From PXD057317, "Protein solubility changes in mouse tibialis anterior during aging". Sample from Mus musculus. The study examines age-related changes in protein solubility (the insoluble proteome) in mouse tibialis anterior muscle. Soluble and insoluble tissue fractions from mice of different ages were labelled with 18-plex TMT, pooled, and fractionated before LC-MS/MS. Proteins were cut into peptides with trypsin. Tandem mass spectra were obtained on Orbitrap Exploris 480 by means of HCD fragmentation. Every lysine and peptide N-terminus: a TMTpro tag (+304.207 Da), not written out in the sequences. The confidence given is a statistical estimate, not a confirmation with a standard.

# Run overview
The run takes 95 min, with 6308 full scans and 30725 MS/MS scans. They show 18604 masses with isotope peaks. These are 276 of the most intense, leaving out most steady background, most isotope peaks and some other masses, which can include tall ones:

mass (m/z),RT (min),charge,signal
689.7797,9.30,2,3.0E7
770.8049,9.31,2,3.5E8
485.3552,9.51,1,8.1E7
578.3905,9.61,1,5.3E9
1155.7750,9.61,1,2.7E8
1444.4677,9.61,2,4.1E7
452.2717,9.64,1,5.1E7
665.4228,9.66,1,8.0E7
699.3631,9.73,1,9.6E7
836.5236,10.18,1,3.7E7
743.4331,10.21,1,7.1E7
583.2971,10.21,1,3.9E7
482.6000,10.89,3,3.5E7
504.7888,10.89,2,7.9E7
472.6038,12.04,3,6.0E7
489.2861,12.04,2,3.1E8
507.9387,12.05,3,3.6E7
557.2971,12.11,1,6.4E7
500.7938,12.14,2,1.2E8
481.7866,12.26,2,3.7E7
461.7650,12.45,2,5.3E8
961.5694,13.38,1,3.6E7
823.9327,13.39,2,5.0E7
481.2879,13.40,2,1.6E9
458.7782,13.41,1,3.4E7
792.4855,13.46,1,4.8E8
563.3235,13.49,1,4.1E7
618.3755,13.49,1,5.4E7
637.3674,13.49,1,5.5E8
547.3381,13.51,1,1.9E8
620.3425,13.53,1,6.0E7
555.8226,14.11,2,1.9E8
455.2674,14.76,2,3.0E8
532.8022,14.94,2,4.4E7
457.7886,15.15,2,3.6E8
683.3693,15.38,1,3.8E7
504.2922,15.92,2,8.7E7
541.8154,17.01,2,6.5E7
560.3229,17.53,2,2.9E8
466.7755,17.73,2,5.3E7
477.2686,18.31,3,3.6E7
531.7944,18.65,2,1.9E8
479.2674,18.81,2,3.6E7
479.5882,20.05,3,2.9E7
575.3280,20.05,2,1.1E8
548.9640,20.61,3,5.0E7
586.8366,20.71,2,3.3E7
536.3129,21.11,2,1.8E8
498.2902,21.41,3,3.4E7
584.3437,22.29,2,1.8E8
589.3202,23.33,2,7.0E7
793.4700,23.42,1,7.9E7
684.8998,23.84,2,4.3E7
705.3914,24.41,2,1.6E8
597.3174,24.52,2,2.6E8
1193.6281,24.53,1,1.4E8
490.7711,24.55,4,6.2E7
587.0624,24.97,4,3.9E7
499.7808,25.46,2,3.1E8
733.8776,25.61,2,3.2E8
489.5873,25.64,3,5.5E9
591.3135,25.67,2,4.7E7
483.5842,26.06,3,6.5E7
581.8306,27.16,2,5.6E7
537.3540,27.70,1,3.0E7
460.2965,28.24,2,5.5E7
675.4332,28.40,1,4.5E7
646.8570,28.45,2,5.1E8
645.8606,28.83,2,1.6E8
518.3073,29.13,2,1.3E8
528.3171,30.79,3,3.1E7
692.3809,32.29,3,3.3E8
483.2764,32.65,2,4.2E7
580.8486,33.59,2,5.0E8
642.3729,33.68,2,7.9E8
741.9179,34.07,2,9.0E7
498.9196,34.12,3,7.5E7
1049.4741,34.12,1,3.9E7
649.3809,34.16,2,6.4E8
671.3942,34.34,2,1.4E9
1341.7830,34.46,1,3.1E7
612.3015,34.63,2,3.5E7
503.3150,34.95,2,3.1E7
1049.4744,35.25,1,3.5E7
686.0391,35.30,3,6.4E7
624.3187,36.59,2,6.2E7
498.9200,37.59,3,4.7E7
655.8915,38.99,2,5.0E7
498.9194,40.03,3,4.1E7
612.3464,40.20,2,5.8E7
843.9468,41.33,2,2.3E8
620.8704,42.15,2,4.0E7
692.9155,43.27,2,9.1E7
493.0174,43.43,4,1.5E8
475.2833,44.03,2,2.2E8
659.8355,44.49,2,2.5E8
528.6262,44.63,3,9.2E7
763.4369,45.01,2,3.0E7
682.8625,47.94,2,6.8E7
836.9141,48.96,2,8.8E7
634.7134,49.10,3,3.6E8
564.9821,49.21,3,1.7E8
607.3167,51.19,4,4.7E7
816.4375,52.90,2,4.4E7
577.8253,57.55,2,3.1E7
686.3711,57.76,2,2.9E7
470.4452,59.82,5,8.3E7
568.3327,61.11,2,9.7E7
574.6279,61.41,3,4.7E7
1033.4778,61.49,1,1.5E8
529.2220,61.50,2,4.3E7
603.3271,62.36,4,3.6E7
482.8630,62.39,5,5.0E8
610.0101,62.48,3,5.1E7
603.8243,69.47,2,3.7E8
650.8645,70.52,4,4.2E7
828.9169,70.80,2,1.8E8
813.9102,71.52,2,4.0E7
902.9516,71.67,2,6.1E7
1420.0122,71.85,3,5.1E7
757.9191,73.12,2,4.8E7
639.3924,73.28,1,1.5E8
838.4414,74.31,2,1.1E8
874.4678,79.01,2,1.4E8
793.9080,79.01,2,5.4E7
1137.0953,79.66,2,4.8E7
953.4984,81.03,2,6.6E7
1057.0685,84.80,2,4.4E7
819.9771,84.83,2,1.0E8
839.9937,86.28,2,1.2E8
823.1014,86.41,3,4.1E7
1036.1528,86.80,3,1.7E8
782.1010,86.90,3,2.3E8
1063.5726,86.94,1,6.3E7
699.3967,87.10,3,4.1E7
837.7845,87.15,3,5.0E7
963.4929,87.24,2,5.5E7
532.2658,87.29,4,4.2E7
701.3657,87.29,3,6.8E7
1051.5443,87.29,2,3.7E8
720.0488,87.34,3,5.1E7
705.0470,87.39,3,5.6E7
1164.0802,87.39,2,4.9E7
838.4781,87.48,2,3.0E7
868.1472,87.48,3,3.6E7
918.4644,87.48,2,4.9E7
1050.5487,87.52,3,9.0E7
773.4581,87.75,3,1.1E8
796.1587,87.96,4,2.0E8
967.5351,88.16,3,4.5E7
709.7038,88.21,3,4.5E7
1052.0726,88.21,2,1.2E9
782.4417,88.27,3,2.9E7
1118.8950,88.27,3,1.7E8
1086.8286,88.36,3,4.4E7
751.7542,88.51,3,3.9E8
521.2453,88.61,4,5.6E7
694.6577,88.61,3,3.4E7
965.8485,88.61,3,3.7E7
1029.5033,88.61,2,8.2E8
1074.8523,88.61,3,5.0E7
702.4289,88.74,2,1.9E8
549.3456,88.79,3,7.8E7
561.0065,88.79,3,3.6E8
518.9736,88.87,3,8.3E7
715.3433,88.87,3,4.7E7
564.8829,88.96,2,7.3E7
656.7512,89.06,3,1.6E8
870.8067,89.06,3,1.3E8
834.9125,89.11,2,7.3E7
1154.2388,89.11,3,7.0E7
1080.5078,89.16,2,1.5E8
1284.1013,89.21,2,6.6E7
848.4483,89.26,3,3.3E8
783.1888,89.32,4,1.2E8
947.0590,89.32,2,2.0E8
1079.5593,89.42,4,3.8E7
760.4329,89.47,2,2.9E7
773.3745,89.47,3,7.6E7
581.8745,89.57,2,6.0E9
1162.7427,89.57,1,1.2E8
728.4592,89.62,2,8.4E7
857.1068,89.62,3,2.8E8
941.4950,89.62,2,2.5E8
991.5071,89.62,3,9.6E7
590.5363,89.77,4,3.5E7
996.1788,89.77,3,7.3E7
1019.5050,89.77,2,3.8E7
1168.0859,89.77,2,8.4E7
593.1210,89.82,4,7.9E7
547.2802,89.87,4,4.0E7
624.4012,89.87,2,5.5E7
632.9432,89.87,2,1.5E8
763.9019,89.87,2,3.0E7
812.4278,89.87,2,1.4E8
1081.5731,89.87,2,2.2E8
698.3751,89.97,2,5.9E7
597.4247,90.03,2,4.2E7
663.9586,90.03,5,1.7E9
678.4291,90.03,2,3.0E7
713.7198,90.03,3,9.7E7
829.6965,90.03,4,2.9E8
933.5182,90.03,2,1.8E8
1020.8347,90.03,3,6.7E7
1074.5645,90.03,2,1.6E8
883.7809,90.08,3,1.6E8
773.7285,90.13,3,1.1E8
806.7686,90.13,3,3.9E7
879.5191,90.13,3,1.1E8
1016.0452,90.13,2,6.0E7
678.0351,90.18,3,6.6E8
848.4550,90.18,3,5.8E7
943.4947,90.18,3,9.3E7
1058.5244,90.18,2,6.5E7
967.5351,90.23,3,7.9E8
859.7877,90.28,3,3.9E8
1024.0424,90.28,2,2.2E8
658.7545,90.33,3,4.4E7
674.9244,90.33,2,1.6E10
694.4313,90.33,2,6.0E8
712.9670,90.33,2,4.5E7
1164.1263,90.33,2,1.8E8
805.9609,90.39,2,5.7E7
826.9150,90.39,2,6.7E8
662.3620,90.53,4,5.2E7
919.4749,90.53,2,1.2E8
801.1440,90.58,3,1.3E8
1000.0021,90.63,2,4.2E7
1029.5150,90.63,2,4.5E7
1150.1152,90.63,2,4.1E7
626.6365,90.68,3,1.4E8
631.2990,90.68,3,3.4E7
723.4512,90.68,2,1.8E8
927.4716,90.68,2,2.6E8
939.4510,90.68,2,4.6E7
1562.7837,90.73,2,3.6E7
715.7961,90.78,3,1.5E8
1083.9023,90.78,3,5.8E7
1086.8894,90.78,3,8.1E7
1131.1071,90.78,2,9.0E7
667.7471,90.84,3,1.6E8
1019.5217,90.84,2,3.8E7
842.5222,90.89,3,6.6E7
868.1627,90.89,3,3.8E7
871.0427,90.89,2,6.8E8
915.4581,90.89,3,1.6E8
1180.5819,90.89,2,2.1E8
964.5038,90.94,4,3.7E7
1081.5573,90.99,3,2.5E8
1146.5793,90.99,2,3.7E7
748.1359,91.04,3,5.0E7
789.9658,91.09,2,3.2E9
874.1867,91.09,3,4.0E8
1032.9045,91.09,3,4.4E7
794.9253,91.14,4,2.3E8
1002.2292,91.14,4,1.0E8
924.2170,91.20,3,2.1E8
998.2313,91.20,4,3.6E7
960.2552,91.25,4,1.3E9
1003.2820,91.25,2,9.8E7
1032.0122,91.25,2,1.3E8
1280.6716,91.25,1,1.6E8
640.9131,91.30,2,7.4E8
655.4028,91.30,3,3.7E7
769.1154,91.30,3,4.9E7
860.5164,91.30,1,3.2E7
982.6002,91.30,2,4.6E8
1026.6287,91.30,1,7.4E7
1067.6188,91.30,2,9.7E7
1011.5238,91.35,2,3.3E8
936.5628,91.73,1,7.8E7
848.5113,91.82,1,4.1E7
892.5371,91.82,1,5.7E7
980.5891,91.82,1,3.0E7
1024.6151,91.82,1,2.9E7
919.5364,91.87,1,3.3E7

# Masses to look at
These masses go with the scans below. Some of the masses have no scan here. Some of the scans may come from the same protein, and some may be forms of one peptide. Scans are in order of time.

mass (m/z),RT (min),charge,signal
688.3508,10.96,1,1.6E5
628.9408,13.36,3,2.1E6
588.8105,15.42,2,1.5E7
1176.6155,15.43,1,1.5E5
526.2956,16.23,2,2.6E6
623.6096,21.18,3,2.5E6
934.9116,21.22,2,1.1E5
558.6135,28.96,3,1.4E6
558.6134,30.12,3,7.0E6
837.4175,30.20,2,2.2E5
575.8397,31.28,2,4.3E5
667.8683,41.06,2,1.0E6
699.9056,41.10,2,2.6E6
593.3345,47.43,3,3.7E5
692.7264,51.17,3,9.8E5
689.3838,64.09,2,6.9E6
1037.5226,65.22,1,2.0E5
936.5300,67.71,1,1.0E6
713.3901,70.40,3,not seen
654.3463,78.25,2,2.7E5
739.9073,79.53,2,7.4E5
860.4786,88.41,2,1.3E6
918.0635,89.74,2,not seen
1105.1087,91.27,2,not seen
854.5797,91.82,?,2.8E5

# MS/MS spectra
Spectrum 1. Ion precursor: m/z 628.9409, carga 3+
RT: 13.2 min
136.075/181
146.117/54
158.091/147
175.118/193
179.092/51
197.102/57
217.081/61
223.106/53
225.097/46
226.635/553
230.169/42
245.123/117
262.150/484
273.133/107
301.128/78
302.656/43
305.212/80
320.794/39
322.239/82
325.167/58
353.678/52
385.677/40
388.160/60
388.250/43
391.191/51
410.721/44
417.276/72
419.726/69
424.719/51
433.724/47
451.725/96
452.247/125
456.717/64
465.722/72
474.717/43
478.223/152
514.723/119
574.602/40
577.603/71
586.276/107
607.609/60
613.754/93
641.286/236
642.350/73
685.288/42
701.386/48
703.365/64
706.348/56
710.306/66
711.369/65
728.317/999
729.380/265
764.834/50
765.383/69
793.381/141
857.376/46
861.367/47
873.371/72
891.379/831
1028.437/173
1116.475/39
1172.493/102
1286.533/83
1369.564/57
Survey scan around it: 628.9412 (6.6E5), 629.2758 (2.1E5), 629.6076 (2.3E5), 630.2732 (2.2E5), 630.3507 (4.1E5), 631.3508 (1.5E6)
Interpreted peaks: 175.12 = y1 +R | 262.15 = y2 +S | 391.19 = y3 +E | 478.22 = y4 +S | 641.29 = y5 +Y | 728.32 = y6 +S | 891.38 = y7 +Y | 1028.44 = y8 +H | 514.72 = y8^2 | 1172.49 = y10 +GS | 1286.53 = y11 +N | 452.25 = b1 +M(+15.99) | 857.38 = b5 | 158.09 = y1-NH3 | 245.12 = y2-NH3 | 710.31 = y6-H2O | 873.37 = y7-H2O | 1369.56 = y12-CH4SO | 706.35 = b4-CH4SO | 793.38 = b5-CH4SO | 607.61 = p-CH4SO^3 | 197.10 = internal-SH-CO | 217.08 = internal-SE | 225.10 = internal-SH | 273.13 = internal-HY-CO | 301.13 = internal-HY | 388.16 = internal-SHY | 136.08 = immonium Y | 305.21 = cleaved tag
Top hit: M(+15.99)M(+15.99)NGSHYSYSESR
Est. probability: 0.99
Source protein: Parkinson disease protein 7 homolog (Park7, Q99LX0)

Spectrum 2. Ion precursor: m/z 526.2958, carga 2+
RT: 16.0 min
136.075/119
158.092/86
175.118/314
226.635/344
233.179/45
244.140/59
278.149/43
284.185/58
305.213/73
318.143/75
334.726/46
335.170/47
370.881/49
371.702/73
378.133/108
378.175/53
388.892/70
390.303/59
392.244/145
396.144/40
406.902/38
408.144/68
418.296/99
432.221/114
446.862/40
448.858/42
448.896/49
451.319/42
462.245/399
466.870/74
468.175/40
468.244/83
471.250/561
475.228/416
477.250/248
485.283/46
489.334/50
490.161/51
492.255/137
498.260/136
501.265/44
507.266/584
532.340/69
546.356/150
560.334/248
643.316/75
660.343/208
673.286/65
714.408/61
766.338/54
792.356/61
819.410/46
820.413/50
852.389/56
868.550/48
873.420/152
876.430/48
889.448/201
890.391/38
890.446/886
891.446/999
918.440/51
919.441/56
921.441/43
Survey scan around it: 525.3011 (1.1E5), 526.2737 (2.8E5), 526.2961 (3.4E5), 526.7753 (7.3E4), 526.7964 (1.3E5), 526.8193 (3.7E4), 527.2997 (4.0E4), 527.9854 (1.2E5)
Interpreted peaks: 175.12 = y1 +R | 492.26 = y4 +PGY | 660.34 = y6 +PA | 392.24 = b1 +S | 560.33 = b3 +PA | 714.41 = b5 +PG | 158.09 = y1-NH3 | 378.18 = y3-NH3 | 475.23 = y4-NH3 | 643.32 = y6-NH3 | 532.34 = a3 | 318.14 = internal-PGY | 136.08 = immonium Y | 305.21 = cleaved tag
Top hit: SPAPGYR
Est. probability: 0.99
Source protein: LIM domain only 7 (Lmo7, A0AAQ4VMW3)

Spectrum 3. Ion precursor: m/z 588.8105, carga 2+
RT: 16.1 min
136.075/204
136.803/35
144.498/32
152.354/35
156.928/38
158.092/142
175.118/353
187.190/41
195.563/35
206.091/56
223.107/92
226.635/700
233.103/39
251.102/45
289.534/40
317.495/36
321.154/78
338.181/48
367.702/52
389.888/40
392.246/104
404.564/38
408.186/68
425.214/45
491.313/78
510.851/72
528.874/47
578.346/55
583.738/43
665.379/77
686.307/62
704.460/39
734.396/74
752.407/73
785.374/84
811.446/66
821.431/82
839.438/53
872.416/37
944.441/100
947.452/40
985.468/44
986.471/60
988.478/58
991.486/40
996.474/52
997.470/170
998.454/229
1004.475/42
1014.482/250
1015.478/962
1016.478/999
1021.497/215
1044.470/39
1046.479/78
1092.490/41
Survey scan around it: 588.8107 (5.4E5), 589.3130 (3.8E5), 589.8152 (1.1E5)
Interpreted peaks: 175.12 = y1 +R | 338.18 = y2 +Y | 425.21 = y3 +S | 686.31 = y6 +SSS | 785.37 = y7 +V | 392.25 = b1 +S | 491.31 = b2 +V | 578.35 = b3 +S | 665.38 = b4 +S | 752.41 = b5 +S | 839.44 = b6 +S | 158.09 = y1-NH3 | 321.15 = y2-NH3 | 408.19 = y3-NH3 | 734.40 = b5-H2O | 821.43 = b6-H2O | 811.45 = a6 | 136.08 = immonium Y
Top hit: SVSSSSYR
Est. probability: 0.99
Source protein: Vimentin (Vim, P20152)

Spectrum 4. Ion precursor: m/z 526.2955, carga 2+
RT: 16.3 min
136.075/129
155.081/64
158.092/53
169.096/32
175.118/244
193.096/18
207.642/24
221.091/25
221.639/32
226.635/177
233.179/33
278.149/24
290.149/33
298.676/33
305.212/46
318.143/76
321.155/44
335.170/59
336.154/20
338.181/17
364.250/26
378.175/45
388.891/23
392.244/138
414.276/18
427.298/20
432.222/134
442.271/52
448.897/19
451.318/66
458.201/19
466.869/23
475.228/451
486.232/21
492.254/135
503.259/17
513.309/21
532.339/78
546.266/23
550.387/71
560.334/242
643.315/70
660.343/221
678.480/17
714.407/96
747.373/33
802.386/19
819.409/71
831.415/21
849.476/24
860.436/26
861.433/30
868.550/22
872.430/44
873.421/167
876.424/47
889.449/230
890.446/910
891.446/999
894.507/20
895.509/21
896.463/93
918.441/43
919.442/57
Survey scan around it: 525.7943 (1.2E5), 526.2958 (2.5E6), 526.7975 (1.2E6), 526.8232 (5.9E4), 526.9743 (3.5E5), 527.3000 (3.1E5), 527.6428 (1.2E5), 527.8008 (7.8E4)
The same precursor as scan 2 and at about the same time. Shared peaks include that scan's b1, b3, b5, y1, y4 and y6.
Interpreted peaks: 175.12 = y1 +R | 338.18 = y2 +Y | 492.25 = y4 +PG | 660.34 = y6 +PA | 392.24 = b1 +S | 560.33 = b3 +PA | 714.41 = b5 +PG | 158.09 = y1-NH3 | 321.16 = y2-NH3 | 378.18 = y3-NH3 | 475.23 = y4-NH3 | 546.27 = y5-NH3 | 643.32 = y6-NH3 | 364.25 = a1 | 532.34 = a3 | 318.14 = internal-PGY | 486.23 = internal-PAPGY | 136.08 = immonium Y | 305.21 = cleaved tag
Top hit: SPAPGYR
Est. probability: 0.99
Source protein: LIM domain only 7 (Lmo7, A0AAQ4VMW3)

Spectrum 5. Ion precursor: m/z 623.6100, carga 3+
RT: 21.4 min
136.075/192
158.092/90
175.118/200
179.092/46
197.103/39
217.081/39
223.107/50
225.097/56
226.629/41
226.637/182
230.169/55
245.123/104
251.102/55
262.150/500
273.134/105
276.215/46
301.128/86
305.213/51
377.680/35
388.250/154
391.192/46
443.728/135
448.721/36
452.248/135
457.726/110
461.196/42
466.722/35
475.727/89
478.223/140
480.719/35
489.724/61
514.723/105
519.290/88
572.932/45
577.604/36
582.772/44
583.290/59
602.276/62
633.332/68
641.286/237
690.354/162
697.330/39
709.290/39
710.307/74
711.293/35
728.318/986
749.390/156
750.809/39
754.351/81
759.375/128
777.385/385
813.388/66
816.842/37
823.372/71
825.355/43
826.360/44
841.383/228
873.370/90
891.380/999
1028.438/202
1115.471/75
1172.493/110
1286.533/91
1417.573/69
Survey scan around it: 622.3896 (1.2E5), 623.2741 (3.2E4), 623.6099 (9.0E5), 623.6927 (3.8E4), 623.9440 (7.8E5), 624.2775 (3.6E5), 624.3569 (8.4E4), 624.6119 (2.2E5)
Compared with scan 1, this peptide measures about 15.99 Da lighter. Recurring here: that scan's y4, y5, y6, y7, y8, y8^2, y10 and y11. Shifted by that mass: that scan's b5 to 841.38.
Interpreted peaks: 175.12 = y1 +R | 262.15 = y2 +S | 391.19 = y3 +E | 478.22 = y4 +S | 641.29 = y5 +Y | 728.32 = y6 +S | 891.38 = y7 +Y | 1028.44 = y8 +H | 514.72 = y8^2 | 1115.47 = y9 +S | 1172.49 = y10 +G | 1286.53 = y11 +N | 1417.57 = y12 +M | 709.29 = y12^2 | 452.25 = b1 +M(+15.99) | 583.29 = b2 +M | 697.33 = b3 +N | 754.35 = b4 +G | 841.38 = b5 +S | 489.72 = b6^2 +H | 158.09 = y1-NH3 | 245.12 = y2-NH3 | 461.20 = y4-NH3 | 710.31 = y6-H2O | 711.29 = y6-NH3 | 873.37 = y7-H2O | 519.29 = b2-CH4SO | 633.33 = b3-CH4SO | 690.35 = b4-CH4SO | 777.39 = b5-CH4SO | 823.37 = b5-H2O | 480.72 = b6-H2O^2 | 813.39 = a5 | 602.28 = p-CH4SO^3 | 197.10 = internal-SH-CO | 217.08 = internal-SE | 223.11 = internal-YS-CO | 225.10 = internal-SH | 251.10 = internal-YS | 273.13 = internal-HY-CO | 301.13 = internal-HY | 136.08 = immonium Y | 305.21 = cleaved tag
Top hit: M(+15.99)MNGSHYSYSESR
Est. probability: 0.99
Source protein: Parkinson disease protein 7 homolog (Park7, Q99LX0)

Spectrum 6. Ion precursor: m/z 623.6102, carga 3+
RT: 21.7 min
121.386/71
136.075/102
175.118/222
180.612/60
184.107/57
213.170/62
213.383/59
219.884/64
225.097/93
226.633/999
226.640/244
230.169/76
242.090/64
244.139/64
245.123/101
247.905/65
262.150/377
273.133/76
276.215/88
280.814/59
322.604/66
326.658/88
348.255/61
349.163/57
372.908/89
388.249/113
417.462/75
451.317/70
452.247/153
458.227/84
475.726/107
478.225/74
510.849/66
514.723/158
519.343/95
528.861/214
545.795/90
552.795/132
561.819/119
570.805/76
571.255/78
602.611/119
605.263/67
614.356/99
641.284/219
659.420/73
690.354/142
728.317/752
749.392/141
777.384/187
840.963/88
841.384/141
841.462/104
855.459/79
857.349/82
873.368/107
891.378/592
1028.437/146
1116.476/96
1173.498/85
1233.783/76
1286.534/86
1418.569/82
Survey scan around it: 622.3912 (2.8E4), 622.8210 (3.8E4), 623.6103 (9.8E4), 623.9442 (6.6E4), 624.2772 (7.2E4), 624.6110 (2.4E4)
The same precursor as scan 5 and at about the same time. Recurring here: scan 5's y2, y4, y5, y6, y7, y8, y8^2 and y11.
Interpreted peaks: 175.12 = y1 +R | 262.15 = y2 +S | 478.23 = y4 +SE | 641.28 = y5 +Y | 728.32 = y6 +S | 891.38 = y7 +Y | 1028.44 = y8 +H | 514.72 = y8^2 | 1286.53 = y11 +NGS | 452.25 = b1 +M(+15.99) | 841.38 = b5 | 571.26 = b7^2 +HY | 244.14 = y2-H2O | 245.12 = y2-NH3 | 873.37 = y7-H2O | 690.35 = b4-CH4SO | 777.38 = b5-CH4SO | 136.08 = immonium Y
Top hit: M(+15.99)MNGSHYSYSESR
Est. probability: 0.98
Source protein: Parkinson disease protein 7 homolog (Park7, Q99LX0)

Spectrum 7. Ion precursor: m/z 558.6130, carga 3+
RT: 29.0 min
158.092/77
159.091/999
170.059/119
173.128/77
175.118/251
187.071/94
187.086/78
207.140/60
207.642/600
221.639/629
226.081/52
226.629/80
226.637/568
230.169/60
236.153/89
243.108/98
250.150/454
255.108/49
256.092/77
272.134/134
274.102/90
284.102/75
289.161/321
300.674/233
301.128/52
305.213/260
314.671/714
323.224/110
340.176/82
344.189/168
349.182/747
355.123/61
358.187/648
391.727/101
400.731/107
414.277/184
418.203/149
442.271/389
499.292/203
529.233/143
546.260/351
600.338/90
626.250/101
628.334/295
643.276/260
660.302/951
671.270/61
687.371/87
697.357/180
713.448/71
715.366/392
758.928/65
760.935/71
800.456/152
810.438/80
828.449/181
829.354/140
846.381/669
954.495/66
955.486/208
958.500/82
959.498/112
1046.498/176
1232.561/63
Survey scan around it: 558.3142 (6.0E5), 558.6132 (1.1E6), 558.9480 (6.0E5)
Interpreted peaks: 175.12 = y1 +R | 289.16 = y2 +N | 418.20 = y3 +E | 546.26 = y4 +Q | 660.30 = y5 +N | 846.38 = y6 +W | 1046.50 = y8 +SL | 1232.56 = y10 +GE | 442.27 = b1 +H | 221.64 = b1^2 | 499.29 = b2 +G | 250.15 = b2^2 | 628.33 = b3 +E | 314.67 = b3^2 | 715.37 = b4 +S | 358.19 = b4^2 | 828.45 = b5 +L | 158.09 = y1-NH3 | 272.13 = y2-NH3 | 529.23 = y4-NH3 | 643.28 = y5-NH3 | 829.35 = y6-NH3 | 697.36 = b4-H2O | 349.18 = b4-H2O^2 | 810.44 = b5-H2O | 414.28 = a1 | 600.34 = a3 | 687.37 = a4 | 800.46 = a5 | 187.07 = internal-GE | 243.11 = internal-NQ | 256.09 = internal-GES-H2O | 274.10 = internal-GES | 301.13 = internal-WN | 159.09 = immonium W | 305.21 = cleaved tag
Top hit: HGESLWNQENR
Est. probability: 0.99
Source protein: Phosphoglycerate mutase 2 (Pgam2, O70250)

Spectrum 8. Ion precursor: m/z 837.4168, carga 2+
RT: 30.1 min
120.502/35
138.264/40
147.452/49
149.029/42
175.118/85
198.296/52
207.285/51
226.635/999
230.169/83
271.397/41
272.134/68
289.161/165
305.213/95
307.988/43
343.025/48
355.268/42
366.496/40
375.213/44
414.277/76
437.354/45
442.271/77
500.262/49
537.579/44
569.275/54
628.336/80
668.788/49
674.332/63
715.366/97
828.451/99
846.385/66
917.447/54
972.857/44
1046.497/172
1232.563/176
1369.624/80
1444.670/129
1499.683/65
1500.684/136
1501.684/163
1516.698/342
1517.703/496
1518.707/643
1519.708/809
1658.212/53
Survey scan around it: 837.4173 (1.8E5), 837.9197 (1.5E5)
Same neutral mass as scan 7, at another charge. Recurring here: that scan's b3, b4, b5, y1, y2, y6, y8 and y10.
Interpreted peaks: 175.12 = y1 +R | 289.16 = y2 +N | 846.39 = y6 | 1046.50 = y8 +SL | 1232.56 = y10 +GE | 442.27 = b1 +H | 628.34 = b3 +GE | 715.37 = b4 +S | 828.45 = b5 +L | 272.13 = y2-NH3 | 414.28 = a1 | 305.21 = cleaved tag
Top hit: HGESLWNQENR
Est. probability: 0.99
Source protein: Phosphoglycerate mutase 2 (Pgam2, O70250)

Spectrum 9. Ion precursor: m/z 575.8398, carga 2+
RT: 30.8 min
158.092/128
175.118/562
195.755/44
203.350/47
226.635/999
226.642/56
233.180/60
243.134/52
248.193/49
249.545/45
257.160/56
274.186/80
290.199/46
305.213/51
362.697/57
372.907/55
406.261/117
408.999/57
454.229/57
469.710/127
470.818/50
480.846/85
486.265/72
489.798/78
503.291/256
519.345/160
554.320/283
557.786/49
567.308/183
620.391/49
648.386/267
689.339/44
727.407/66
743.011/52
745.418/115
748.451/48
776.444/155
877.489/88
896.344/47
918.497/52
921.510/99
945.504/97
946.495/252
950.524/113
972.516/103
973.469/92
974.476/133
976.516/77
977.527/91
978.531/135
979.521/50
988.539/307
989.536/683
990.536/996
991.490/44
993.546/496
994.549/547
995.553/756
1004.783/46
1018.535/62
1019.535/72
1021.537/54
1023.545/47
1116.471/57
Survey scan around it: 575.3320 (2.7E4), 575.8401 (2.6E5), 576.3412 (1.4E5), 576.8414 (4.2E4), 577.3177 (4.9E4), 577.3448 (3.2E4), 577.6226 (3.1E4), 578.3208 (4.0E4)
Interpreted peaks: 175.12 = y1 +R | 274.19 = y2 +V | 503.29 = y4 +QT | 745.42 = y6 +LE | 406.26 = b1 +T | 519.35 = b2 +L | 648.39 = b3 +E | 776.44 = b4 +Q | 877.49 = b5 +T | 158.09 = y1-NH3 | 257.16 = y2-NH3 | 486.27 = y4-NH3 | 727.41 = y6-H2O | 620.39 = a3 | 748.45 = a4 | 305.21 = cleaved tag
Top hit: TLEQTVR
Est. probability: 0.99
Source protein: Myosin-7B (Myh7b, A2AQP0)

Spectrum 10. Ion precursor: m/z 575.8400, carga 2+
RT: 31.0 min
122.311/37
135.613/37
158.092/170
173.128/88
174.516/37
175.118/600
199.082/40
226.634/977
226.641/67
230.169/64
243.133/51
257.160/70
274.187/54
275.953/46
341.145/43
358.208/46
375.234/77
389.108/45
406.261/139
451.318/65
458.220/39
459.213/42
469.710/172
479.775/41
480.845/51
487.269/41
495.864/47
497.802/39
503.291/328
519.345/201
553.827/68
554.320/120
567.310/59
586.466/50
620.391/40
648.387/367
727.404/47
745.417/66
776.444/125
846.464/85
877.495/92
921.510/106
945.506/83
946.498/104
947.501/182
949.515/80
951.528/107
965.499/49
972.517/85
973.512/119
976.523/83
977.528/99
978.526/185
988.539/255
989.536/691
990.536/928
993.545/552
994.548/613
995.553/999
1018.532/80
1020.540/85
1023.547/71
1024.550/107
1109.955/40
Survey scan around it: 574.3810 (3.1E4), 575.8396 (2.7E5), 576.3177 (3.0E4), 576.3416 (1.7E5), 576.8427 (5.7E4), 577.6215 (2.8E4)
Same precursor as scan 9 and at about the same time. Recurring here: scan 9's b2, b3, b4, b5, y1, y2, y4 and y6.
Interpreted peaks: 175.12 = y1 +R | 274.19 = y2 +V | 375.23 = y3 +T | 503.29 = y4 +Q | 745.42 = y6 +LE | 406.26 = b1 +T | 519.35 = b2 +L | 648.39 = b3 +E | 776.44 = b4 +Q | 877.50 = b5 +T | 158.09 = y1-NH3 | 257.16 = y2-NH3 | 358.21 = y3-NH3 | 727.40 = y6-H2O | 620.39 = a3 | 458.22 = internal-EQTV
Top hit: TLEQTVR
Est. probability: 0.99
Source protein: Myosin-7B (Myh7b, A2AQP0)

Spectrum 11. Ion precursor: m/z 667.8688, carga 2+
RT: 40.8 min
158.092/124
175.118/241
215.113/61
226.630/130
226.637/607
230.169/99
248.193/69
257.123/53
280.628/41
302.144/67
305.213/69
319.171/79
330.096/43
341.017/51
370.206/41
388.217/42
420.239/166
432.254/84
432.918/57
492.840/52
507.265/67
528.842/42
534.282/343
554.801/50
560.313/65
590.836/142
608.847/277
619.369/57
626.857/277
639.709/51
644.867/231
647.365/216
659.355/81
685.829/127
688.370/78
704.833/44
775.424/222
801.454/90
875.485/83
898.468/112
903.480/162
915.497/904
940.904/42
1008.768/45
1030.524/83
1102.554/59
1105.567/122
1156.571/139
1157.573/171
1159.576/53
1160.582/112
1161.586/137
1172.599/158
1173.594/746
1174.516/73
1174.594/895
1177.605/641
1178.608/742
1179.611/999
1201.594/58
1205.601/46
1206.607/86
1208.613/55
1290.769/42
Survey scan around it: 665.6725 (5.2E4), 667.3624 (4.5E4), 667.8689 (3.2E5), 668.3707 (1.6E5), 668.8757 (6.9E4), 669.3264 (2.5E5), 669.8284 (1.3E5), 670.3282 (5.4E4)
Interpreted peaks: 175.12 = y1 +R | 319.17 = y3 +SG | 432.25 = y4 +I | 560.31 = y5 +Q | 688.37 = y6 +Q | 801.45 = y7 +L | 915.50 = y8 +N | 420.24 = b1 +D | 534.28 = b2 +N | 647.37 = b3 +L | 775.42 = b4 +Q | 903.48 = b5 +Q | 158.09 = y1-NH3 | 215.11 = y2-NH3 | 302.14 = y3-NH3 | 898.47 = y8-NH3 | 619.37 = a3 | 875.49 = a5 | 659.36 = p-NH3^2 | 370.21 = internal-LQQ | 305.21 = cleaved tag
Top hit: DNLQQISGR
Est. probability: 0.99
Source protein: Dystrophin (Dmd, P11531)

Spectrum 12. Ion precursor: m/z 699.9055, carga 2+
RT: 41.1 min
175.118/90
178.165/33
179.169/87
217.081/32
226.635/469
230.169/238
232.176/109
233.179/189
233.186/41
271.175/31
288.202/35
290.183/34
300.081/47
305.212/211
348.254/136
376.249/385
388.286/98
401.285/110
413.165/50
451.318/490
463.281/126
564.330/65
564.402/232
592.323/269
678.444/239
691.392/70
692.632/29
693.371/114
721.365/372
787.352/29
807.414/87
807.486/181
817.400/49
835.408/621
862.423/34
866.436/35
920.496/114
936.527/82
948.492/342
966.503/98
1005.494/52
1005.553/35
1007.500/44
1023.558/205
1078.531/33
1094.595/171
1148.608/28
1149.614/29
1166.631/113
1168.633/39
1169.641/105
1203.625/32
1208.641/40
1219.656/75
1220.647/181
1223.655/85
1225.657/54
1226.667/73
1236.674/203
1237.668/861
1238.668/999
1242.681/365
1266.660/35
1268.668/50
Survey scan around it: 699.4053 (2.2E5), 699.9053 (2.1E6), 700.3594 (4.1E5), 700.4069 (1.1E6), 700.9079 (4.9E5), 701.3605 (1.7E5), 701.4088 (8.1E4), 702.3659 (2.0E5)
Interpreted peaks: 451.32 = y1 +K | 564.40 = y2 +L | 678.44 = y3 +N | 807.49 = y4 +E | 936.53 = y5 +E | 1023.56 = y6 +S | 376.25 = b1 +A | 463.28 = b2 +S | 592.32 = b3 +E | 721.37 = b4 +E | 835.41 = b5 +N | 948.49 = b6 +L | 1005.55 = y6-H2O | 817.40 = b5-H2O | 348.25 = a1 | 564.33 = a3 | 693.37 = a4 | 807.41 = a5 | 920.50 = a6 | 691.39 = p-NH3^2 | 305.21 = cleaved tag
Top hit: ASEENLK
Est. probability: 0.99
Source protein: Collagen alpha-6(VI) chain (Col6a6, Q8C6K9) (or a close relative)

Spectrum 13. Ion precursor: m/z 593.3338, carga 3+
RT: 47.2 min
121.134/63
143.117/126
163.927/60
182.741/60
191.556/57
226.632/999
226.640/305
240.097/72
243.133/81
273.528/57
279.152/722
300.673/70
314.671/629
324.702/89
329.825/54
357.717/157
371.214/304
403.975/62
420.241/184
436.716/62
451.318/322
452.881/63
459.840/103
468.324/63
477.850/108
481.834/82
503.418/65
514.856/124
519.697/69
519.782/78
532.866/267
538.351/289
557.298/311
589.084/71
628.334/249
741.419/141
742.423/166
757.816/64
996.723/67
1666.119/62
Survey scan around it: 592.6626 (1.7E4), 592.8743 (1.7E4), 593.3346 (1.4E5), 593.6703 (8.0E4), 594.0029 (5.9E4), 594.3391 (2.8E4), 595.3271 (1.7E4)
Interpreted peaks: 451.32 = y1 +K | 538.35 = y2 +S | 420.24 = b1 +D | 557.30 = b2 +H | 279.15 = b2^2 | 628.33 = b3 +A | 314.67 = b3^2 | 741.42 = b4 +L | 371.21 = b4^2 | 324.70 = y3-H2O^2 | 243.13 = internal-LE
Top hit: DHALLEEQSK
Est. probability: 0.99
Source protein: Alpha-actinin-4 (Actn4, P57780)

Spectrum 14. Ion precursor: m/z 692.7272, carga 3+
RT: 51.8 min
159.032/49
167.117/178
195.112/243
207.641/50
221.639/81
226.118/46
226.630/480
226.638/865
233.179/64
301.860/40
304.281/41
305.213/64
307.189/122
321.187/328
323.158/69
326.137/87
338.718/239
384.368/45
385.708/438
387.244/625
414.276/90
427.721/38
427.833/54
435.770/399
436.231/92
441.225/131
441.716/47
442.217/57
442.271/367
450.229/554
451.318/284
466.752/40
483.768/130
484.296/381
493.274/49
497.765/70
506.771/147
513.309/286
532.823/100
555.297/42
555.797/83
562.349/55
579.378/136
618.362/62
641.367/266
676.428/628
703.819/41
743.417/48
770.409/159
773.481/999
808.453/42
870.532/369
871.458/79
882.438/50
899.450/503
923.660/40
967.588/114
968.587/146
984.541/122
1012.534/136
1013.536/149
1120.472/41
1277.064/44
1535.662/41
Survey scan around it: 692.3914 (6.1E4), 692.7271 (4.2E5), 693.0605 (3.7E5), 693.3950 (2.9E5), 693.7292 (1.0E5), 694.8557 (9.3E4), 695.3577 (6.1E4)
Interpreted peaks: 451.32 = y1 +K | 579.38 = y2 +Q | 676.43 = y3 +P | 338.72 = y3^2 | 773.48 = y4 +P | 387.24 = y4^2 | 870.53 = y5 +P | 435.77 = y5^2 | 967.59 = y6 +P | 484.30 = y6^2 | 532.82 = y7^2 +P | 442.27 = b1 +H | 221.64 = b1^2 | 513.31 = b2 +A | 641.37 = b3 +Q | 321.19 = b3^2 | 770.41 = b4 +E | 385.71 = b4^2 | 899.45 = b5 +E | 450.23 = b5^2 | 1012.53 = b6 +L | 506.77 = b6^2 | 555.30 = b7^2 +P | 562.35 = y2-NH3 | 441.23 = b5-H2O^2 | 441.72 = b5-NH3^2 | 497.77 = b6-H2O^2 | 414.28 = a1 | 871.46 = a5 | 984.54 = a6 | 167.12 = internal-PP-CO | 195.11 = internal-PP | 226.12 = internal-PQ | 305.21 = cleaved tag | 1013.54 = b6+i
Top hit: HAQEELPPPPPQK
Est. probability: 0.99
Source protein: Dystrophin (Dmd, P11531)

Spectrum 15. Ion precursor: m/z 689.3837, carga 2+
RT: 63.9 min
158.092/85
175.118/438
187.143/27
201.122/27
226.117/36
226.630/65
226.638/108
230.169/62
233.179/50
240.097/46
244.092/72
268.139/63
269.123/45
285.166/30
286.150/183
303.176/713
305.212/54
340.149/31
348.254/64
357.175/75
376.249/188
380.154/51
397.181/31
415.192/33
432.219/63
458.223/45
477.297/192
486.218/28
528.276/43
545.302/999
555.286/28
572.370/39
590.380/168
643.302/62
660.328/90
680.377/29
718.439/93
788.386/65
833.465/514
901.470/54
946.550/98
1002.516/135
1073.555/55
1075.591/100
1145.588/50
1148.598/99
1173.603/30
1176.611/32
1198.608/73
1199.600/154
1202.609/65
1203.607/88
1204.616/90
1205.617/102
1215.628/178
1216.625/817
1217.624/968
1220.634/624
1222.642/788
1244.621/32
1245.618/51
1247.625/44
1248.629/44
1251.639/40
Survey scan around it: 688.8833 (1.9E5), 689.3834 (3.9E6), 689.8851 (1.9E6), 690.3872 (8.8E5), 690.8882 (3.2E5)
Interpreted peaks: 175.12 = y1 +R | 303.18 = y2 +Q | 432.22 = y3 +E | 545.30 = y4 +L | 660.33 = y5 +D | 788.39 = y6 +Q | 901.47 = y7 +L | 1002.52 = y8 +T | 376.25 = b1 +A | 477.30 = b2 +T | 590.38 = b3 +L | 718.44 = b4 +Q | 833.47 = b5 +D | 946.55 = b6 +L | 1075.59 = b7 +E | 158.09 = y1-NH3 | 285.17 = y2-H2O | 286.15 = y2-NH3 | 415.19 = y3-NH3 | 528.28 = y4-NH3 | 643.30 = y5-NH3 | 572.37 = b3-H2O | 348.25 = a1 | 680.38 = p-H2O^2 | 244.09 = internal-QD | 357.18 = internal-LQD | 458.22 = internal-TLQD | 486.22 = internal-QDLE | 305.21 = cleaved tag
Top hit: ATLQDLEQR
Est. probability: 0.99
Source protein: Dystrophin (Dmd, P11531)

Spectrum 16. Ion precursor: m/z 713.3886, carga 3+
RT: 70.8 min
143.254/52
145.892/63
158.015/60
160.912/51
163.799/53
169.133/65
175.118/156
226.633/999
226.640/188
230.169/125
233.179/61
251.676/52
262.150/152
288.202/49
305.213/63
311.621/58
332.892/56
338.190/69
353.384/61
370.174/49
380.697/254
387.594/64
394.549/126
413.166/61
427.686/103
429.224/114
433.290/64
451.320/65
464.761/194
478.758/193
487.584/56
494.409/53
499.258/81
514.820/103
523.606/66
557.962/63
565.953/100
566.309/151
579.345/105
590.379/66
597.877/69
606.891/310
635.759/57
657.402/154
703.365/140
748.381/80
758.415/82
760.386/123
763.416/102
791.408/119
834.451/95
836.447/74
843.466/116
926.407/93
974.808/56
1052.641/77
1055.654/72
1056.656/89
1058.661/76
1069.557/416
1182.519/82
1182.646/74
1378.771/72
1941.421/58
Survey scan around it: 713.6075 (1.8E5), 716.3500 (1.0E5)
Interpreted peaks: 175.12 = y1 +R | 288.20 = y2 +L | 657.40 = y5 +QQI | 843.47 = y7 +AD | 1182.65 = y10 +LPE | 1378.77 = y12 +PV | 566.31 = b3 +SSS | 703.37 = b4 +H | 760.39 = b5 +G | 380.70 = b5^2 | 429.22 = b6^2 +P | 478.76 = b7^2 +V | 413.17 = internal-PEAD | 305.21 = cleaved tag
Top hit: SSSHGPVLPEADQQILR
Est. probability: 0.99
Source protein: Autophagy-related protein 2 homolog B (Atg2b, Q80XK6)

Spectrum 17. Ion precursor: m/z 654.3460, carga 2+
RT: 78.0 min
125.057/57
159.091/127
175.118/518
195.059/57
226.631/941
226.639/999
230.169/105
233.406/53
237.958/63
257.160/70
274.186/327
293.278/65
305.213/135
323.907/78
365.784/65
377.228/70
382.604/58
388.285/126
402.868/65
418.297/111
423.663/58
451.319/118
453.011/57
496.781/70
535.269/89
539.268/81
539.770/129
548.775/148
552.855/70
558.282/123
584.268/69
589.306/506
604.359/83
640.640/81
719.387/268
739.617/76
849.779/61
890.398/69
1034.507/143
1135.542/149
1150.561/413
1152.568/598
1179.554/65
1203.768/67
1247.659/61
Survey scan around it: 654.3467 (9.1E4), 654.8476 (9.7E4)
Interpreted peaks: 175.12 = y1 +R | 274.19 = y2 +V | 589.31 = y4 +WE | 890.40 = y7 +GED | 418.30 = b1 +I | 604.36 = b3 +GE | 719.39 = b4 +D | 1034.51 = b6 +WE | 257.16 = y2-NH3 | 159.09 = immonium W | 305.21 = cleaved tag
Top hit: IGEDWEVR
Est. probability: 0.99
Source protein: Neutral alpha-glucosidase C (Ganc, Q8BVW0)

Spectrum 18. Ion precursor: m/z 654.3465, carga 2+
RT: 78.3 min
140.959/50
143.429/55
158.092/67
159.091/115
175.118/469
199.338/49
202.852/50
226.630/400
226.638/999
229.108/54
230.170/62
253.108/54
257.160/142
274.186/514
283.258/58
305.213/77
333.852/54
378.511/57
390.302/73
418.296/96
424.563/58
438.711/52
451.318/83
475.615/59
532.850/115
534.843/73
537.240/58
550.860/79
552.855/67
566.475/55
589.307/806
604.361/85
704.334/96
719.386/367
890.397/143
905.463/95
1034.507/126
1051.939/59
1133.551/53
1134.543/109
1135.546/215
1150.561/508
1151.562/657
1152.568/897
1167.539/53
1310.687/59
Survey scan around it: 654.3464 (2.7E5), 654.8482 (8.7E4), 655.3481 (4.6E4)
Same precursor as scan 17 and at about the same time. Shared peaks include that scan's b1, b3, b4, b6, y1, y2, y4 and y7.
Interpreted peaks: 175.12 = y1 +R | 274.19 = y2 +V | 589.31 = y4 +WE | 704.33 = y5 +D | 890.40 = y7 +GE | 418.30 = b1 +I | 604.36 = b3 +GE | 719.39 = b4 +D | 905.46 = b5 +W | 1034.51 = b6 +E | 158.09 = y1-NH3 | 257.16 = y2-NH3 | 390.30 = a1 | 159.09 = immonium W | 305.21 = cleaved tag
Top hit: IGEDWEVR
Est. probability: 0.99
Source protein: Neutral alpha-glucosidase C (Ganc, Q8BVW0)

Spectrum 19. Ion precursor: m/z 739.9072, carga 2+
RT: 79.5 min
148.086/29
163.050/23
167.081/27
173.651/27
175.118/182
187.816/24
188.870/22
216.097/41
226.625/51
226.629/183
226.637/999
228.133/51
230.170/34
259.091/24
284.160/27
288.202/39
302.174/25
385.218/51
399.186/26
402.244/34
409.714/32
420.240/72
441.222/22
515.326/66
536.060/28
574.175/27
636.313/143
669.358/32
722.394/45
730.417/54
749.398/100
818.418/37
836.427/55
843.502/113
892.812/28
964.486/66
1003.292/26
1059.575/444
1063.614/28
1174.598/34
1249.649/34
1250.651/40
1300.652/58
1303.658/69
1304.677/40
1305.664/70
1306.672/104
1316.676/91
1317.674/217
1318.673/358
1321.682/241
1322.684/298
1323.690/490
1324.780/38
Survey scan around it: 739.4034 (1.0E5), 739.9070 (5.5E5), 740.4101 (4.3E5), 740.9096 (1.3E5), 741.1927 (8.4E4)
Interpreted peaks: 175.12 = y1 +R | 288.20 = y2 +L | 402.24 = y3 +N | 515.33 = y4 +L | 730.42 = y6 +SQ | 843.50 = y7 +L | 1059.58 = y9 +SE | 420.24 = b1 +D | 636.31 = b3 +SE | 749.40 = b4 +L | 836.43 = b5 +S | 964.49 = b6 +Q | 385.22 = y3-NH3 | 818.42 = b5-H2O
Top hit: DSELSQLNLR
Est. probability: 0.99
Source protein: Myosin-7B (Myh7b, A2AQP0)

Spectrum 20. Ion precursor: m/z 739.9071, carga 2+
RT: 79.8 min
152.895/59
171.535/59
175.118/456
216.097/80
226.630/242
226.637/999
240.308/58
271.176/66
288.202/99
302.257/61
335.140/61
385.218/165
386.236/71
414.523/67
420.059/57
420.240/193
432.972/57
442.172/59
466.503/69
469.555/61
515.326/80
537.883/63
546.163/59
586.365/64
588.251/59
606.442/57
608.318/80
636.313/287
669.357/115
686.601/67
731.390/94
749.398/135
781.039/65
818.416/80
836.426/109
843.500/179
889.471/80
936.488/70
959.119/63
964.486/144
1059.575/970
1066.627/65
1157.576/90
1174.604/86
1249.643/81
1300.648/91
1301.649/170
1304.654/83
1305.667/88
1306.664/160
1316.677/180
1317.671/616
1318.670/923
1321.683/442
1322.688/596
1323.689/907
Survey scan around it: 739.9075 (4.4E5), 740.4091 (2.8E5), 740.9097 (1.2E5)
Same precursor as scan 19 and at about the same time. Shared peaks include scan 19's b4, b5, b6, y1, y2, y4, y7 and y9.
Interpreted peaks: 175.12 = y1 +R | 288.20 = y2 +L | 515.33 = y4 +LN | 843.50 = y7 +LSQ | 1059.58 = y9 +SE | 420.24 = b1 +D | 636.31 = b3 +SE | 749.40 = b4 +L | 836.43 = b5 +S | 964.49 = b6 +Q | 271.18 = y2-NH3 | 385.22 = y3-NH3 | 818.42 = b5-H2O | 608.32 = a3 | 936.49 = a6 | 731.39 = p-NH3^2
Top hit: DSELSQLNLR
Est. probability: 0.99
Source protein: Myosin-7B (Myh7b, A2AQP0)

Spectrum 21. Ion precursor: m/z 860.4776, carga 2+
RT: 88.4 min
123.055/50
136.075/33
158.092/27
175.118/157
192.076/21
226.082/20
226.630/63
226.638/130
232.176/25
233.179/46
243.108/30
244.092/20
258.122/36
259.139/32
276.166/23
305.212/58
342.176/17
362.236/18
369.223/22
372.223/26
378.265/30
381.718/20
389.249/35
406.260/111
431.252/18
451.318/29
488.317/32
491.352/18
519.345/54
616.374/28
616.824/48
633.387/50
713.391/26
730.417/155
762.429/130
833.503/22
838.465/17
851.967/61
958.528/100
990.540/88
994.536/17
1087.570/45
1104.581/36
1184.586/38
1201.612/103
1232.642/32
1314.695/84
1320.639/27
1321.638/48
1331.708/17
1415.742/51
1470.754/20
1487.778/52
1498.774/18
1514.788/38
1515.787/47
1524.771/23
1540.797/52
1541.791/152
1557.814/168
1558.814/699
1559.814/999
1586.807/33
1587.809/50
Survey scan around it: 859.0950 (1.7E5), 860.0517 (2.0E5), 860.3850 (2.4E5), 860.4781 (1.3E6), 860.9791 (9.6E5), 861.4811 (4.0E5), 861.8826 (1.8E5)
Interpreted peaks: 175.12 = y1 +R | 276.17 = y2 +T | 389.25 = y3 +L | 488.32 = y4 +V | 616.37 = y5 +Q | 730.42 = y6 +N | 958.53 = y8 +VE | 1087.57 = y9 +E | 1201.61 = y10 +N | 1314.70 = y11 +I | 406.26 = b1 +T | 519.35 = b2 +I | 633.39 = b3 +N | 762.43 = b4 +E | 990.54 = b6 +VE | 1104.58 = b7 +N | 1232.64 = b8 +Q | 1331.71 = b9 +V | 158.09 = y1-NH3 | 259.14 = y2-NH3 | 372.22 = y3-NH3 | 713.39 = y6-NH3 | 1184.59 = y10-NH3 | 378.27 = a1 | 491.35 = a2 | 851.97 = p-NH3^2 | 342.18 = internal-NQV | 305.21 = cleaved tag
Top hit: TINEVENQVLTR
Est. probability: 0.99
Source protein: Alpha-actinin-3 (Actn3, O88990)

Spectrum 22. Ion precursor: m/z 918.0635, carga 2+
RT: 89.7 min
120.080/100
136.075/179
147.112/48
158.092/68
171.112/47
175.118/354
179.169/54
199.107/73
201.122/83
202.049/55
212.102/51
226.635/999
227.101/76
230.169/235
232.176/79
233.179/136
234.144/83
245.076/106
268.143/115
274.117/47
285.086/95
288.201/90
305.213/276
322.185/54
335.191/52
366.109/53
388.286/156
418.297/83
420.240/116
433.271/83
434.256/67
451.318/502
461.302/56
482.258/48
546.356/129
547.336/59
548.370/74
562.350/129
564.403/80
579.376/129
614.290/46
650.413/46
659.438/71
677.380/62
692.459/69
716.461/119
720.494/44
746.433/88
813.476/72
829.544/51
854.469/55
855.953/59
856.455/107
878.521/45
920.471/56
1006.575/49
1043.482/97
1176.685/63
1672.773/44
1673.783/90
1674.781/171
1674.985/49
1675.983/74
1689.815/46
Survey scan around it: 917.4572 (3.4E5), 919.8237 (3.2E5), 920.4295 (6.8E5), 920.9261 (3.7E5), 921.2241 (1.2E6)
Interpreted peaks: 451.32 = y1 +K | 579.38 = y2 +Q | 692.46 = y3 +I | 878.52 = y5 +GE | 1006.58 = y6 +Q | 1176.69 = y8 +GI | 433.27 = b2 +GA | 546.36 = b3 +I | 659.44 = b4 +L | 716.46 = b5 +G | 829.54 = b6 +I | 562.35 = y2-NH3 | 305.21 = cleaved tag
Top hit: GAILGIQGEIQK
Est. probability: 0.99
Source protein: Alpha-actinin-3 (Actn3, O88990)

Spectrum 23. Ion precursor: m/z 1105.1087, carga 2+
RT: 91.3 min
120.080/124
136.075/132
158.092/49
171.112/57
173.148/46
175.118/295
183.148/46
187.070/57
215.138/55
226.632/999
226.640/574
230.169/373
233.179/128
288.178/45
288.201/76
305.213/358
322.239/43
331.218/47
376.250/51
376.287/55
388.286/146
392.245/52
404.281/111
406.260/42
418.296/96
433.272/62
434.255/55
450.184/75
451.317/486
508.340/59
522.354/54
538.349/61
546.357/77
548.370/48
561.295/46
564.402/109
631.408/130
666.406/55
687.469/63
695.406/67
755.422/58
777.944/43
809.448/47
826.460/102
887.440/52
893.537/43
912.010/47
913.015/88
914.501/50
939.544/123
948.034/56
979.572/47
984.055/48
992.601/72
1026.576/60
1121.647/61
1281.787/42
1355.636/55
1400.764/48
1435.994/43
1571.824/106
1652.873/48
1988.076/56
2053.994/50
Interpreted peaks: 451.32 = y1 +K | 695.41 = y3 +PM(+15.99) | 809.45 = y4 +N | 392.25 = b1 +S | 755.42 = b4 +LYS | 826.46 = b5 +A | 939.54 = b6 +I | 1026.58 = b7 +S | 1400.76 = b10 +LFN | 631.41 = y3-CH4SO | 1121.65 = b8-H2O | 120.08 = immonium F | 136.08 = immonium Y | 305.21 = cleaved tag
Top hit: SLYSAISLFNNPM(+15.99)K
Est. probability: 0.95
Source protein: Asporin (Aspn, Q99MQ4)

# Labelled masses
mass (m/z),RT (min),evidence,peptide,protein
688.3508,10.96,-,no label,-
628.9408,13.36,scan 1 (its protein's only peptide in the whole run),M(+15.99)M(+15.99)NGSHYSYSESR,Park7 (rests on one peptide)
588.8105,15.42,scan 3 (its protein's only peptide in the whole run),SVSSSSYR,Vim (rests on one peptide)
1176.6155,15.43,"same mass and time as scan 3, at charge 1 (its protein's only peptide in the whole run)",SVSSSSYR,Vim (rests on one peptide)
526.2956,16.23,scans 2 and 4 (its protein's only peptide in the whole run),SPAPGYR,Lmo7 (rests on one peptide)
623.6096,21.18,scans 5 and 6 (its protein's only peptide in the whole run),M(+15.99)MNGSHYSYSESR,Park7 (rests on one peptide)
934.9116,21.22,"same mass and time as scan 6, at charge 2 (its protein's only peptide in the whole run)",M(+15.99)MNGSHYSYSESR,Park7 (rests on one peptide)
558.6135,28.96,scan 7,HGESLWNQENR,Pgam2
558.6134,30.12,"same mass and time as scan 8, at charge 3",HGESLWNQENR,Pgam2
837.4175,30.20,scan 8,HGESLWNQENR,Pgam2
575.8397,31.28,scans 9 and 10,TLEQTVR,Myh7b
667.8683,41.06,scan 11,DNLQQISGR,Dmd
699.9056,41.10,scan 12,ASEENLK,Col6a6 (or a close relative)
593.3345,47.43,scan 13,DHALLEEQSK,Actn4
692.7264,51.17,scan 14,HAQEELPPPPPQK,Dmd
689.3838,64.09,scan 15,ATLQDLEQR,Dmd
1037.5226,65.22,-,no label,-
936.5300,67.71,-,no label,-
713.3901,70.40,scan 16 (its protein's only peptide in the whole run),SSSHGPVLPEADQQILR,Atg2b (rests on one peptide)
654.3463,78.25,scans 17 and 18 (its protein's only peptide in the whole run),IGEDWEVR,Ganc (rests on one peptide)
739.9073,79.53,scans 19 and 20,DSELSQLNLR,Myh7b
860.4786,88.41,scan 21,TINEVENQVLTR,Actn3
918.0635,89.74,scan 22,GAILGIQGEIQK,Actn3
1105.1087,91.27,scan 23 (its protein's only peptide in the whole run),SLYSAISLFNNPM(+15.99)K,Aspn (rests on one peptide)
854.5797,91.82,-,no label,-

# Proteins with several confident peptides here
- Scans 9, 10, 19 and 20: 2 peptides of Myosin-7B (Myh7b, A2AQP0). These scans cover residues 1091-1100 and 1792-1798 of its 1941 residues.
- Scans 11, 14 and 15: 3 peptides of Dystrophin (Dmd, P11531). These scans cover residues 700-712, 2045-2053 and 2508-2516 of its 3678 residues.
- Scans 21 and 22: 2 peptides of Alpha-actinin-3 (Actn3, O88990). These scans cover residues 579-590 and 740-751 of its 900 residues.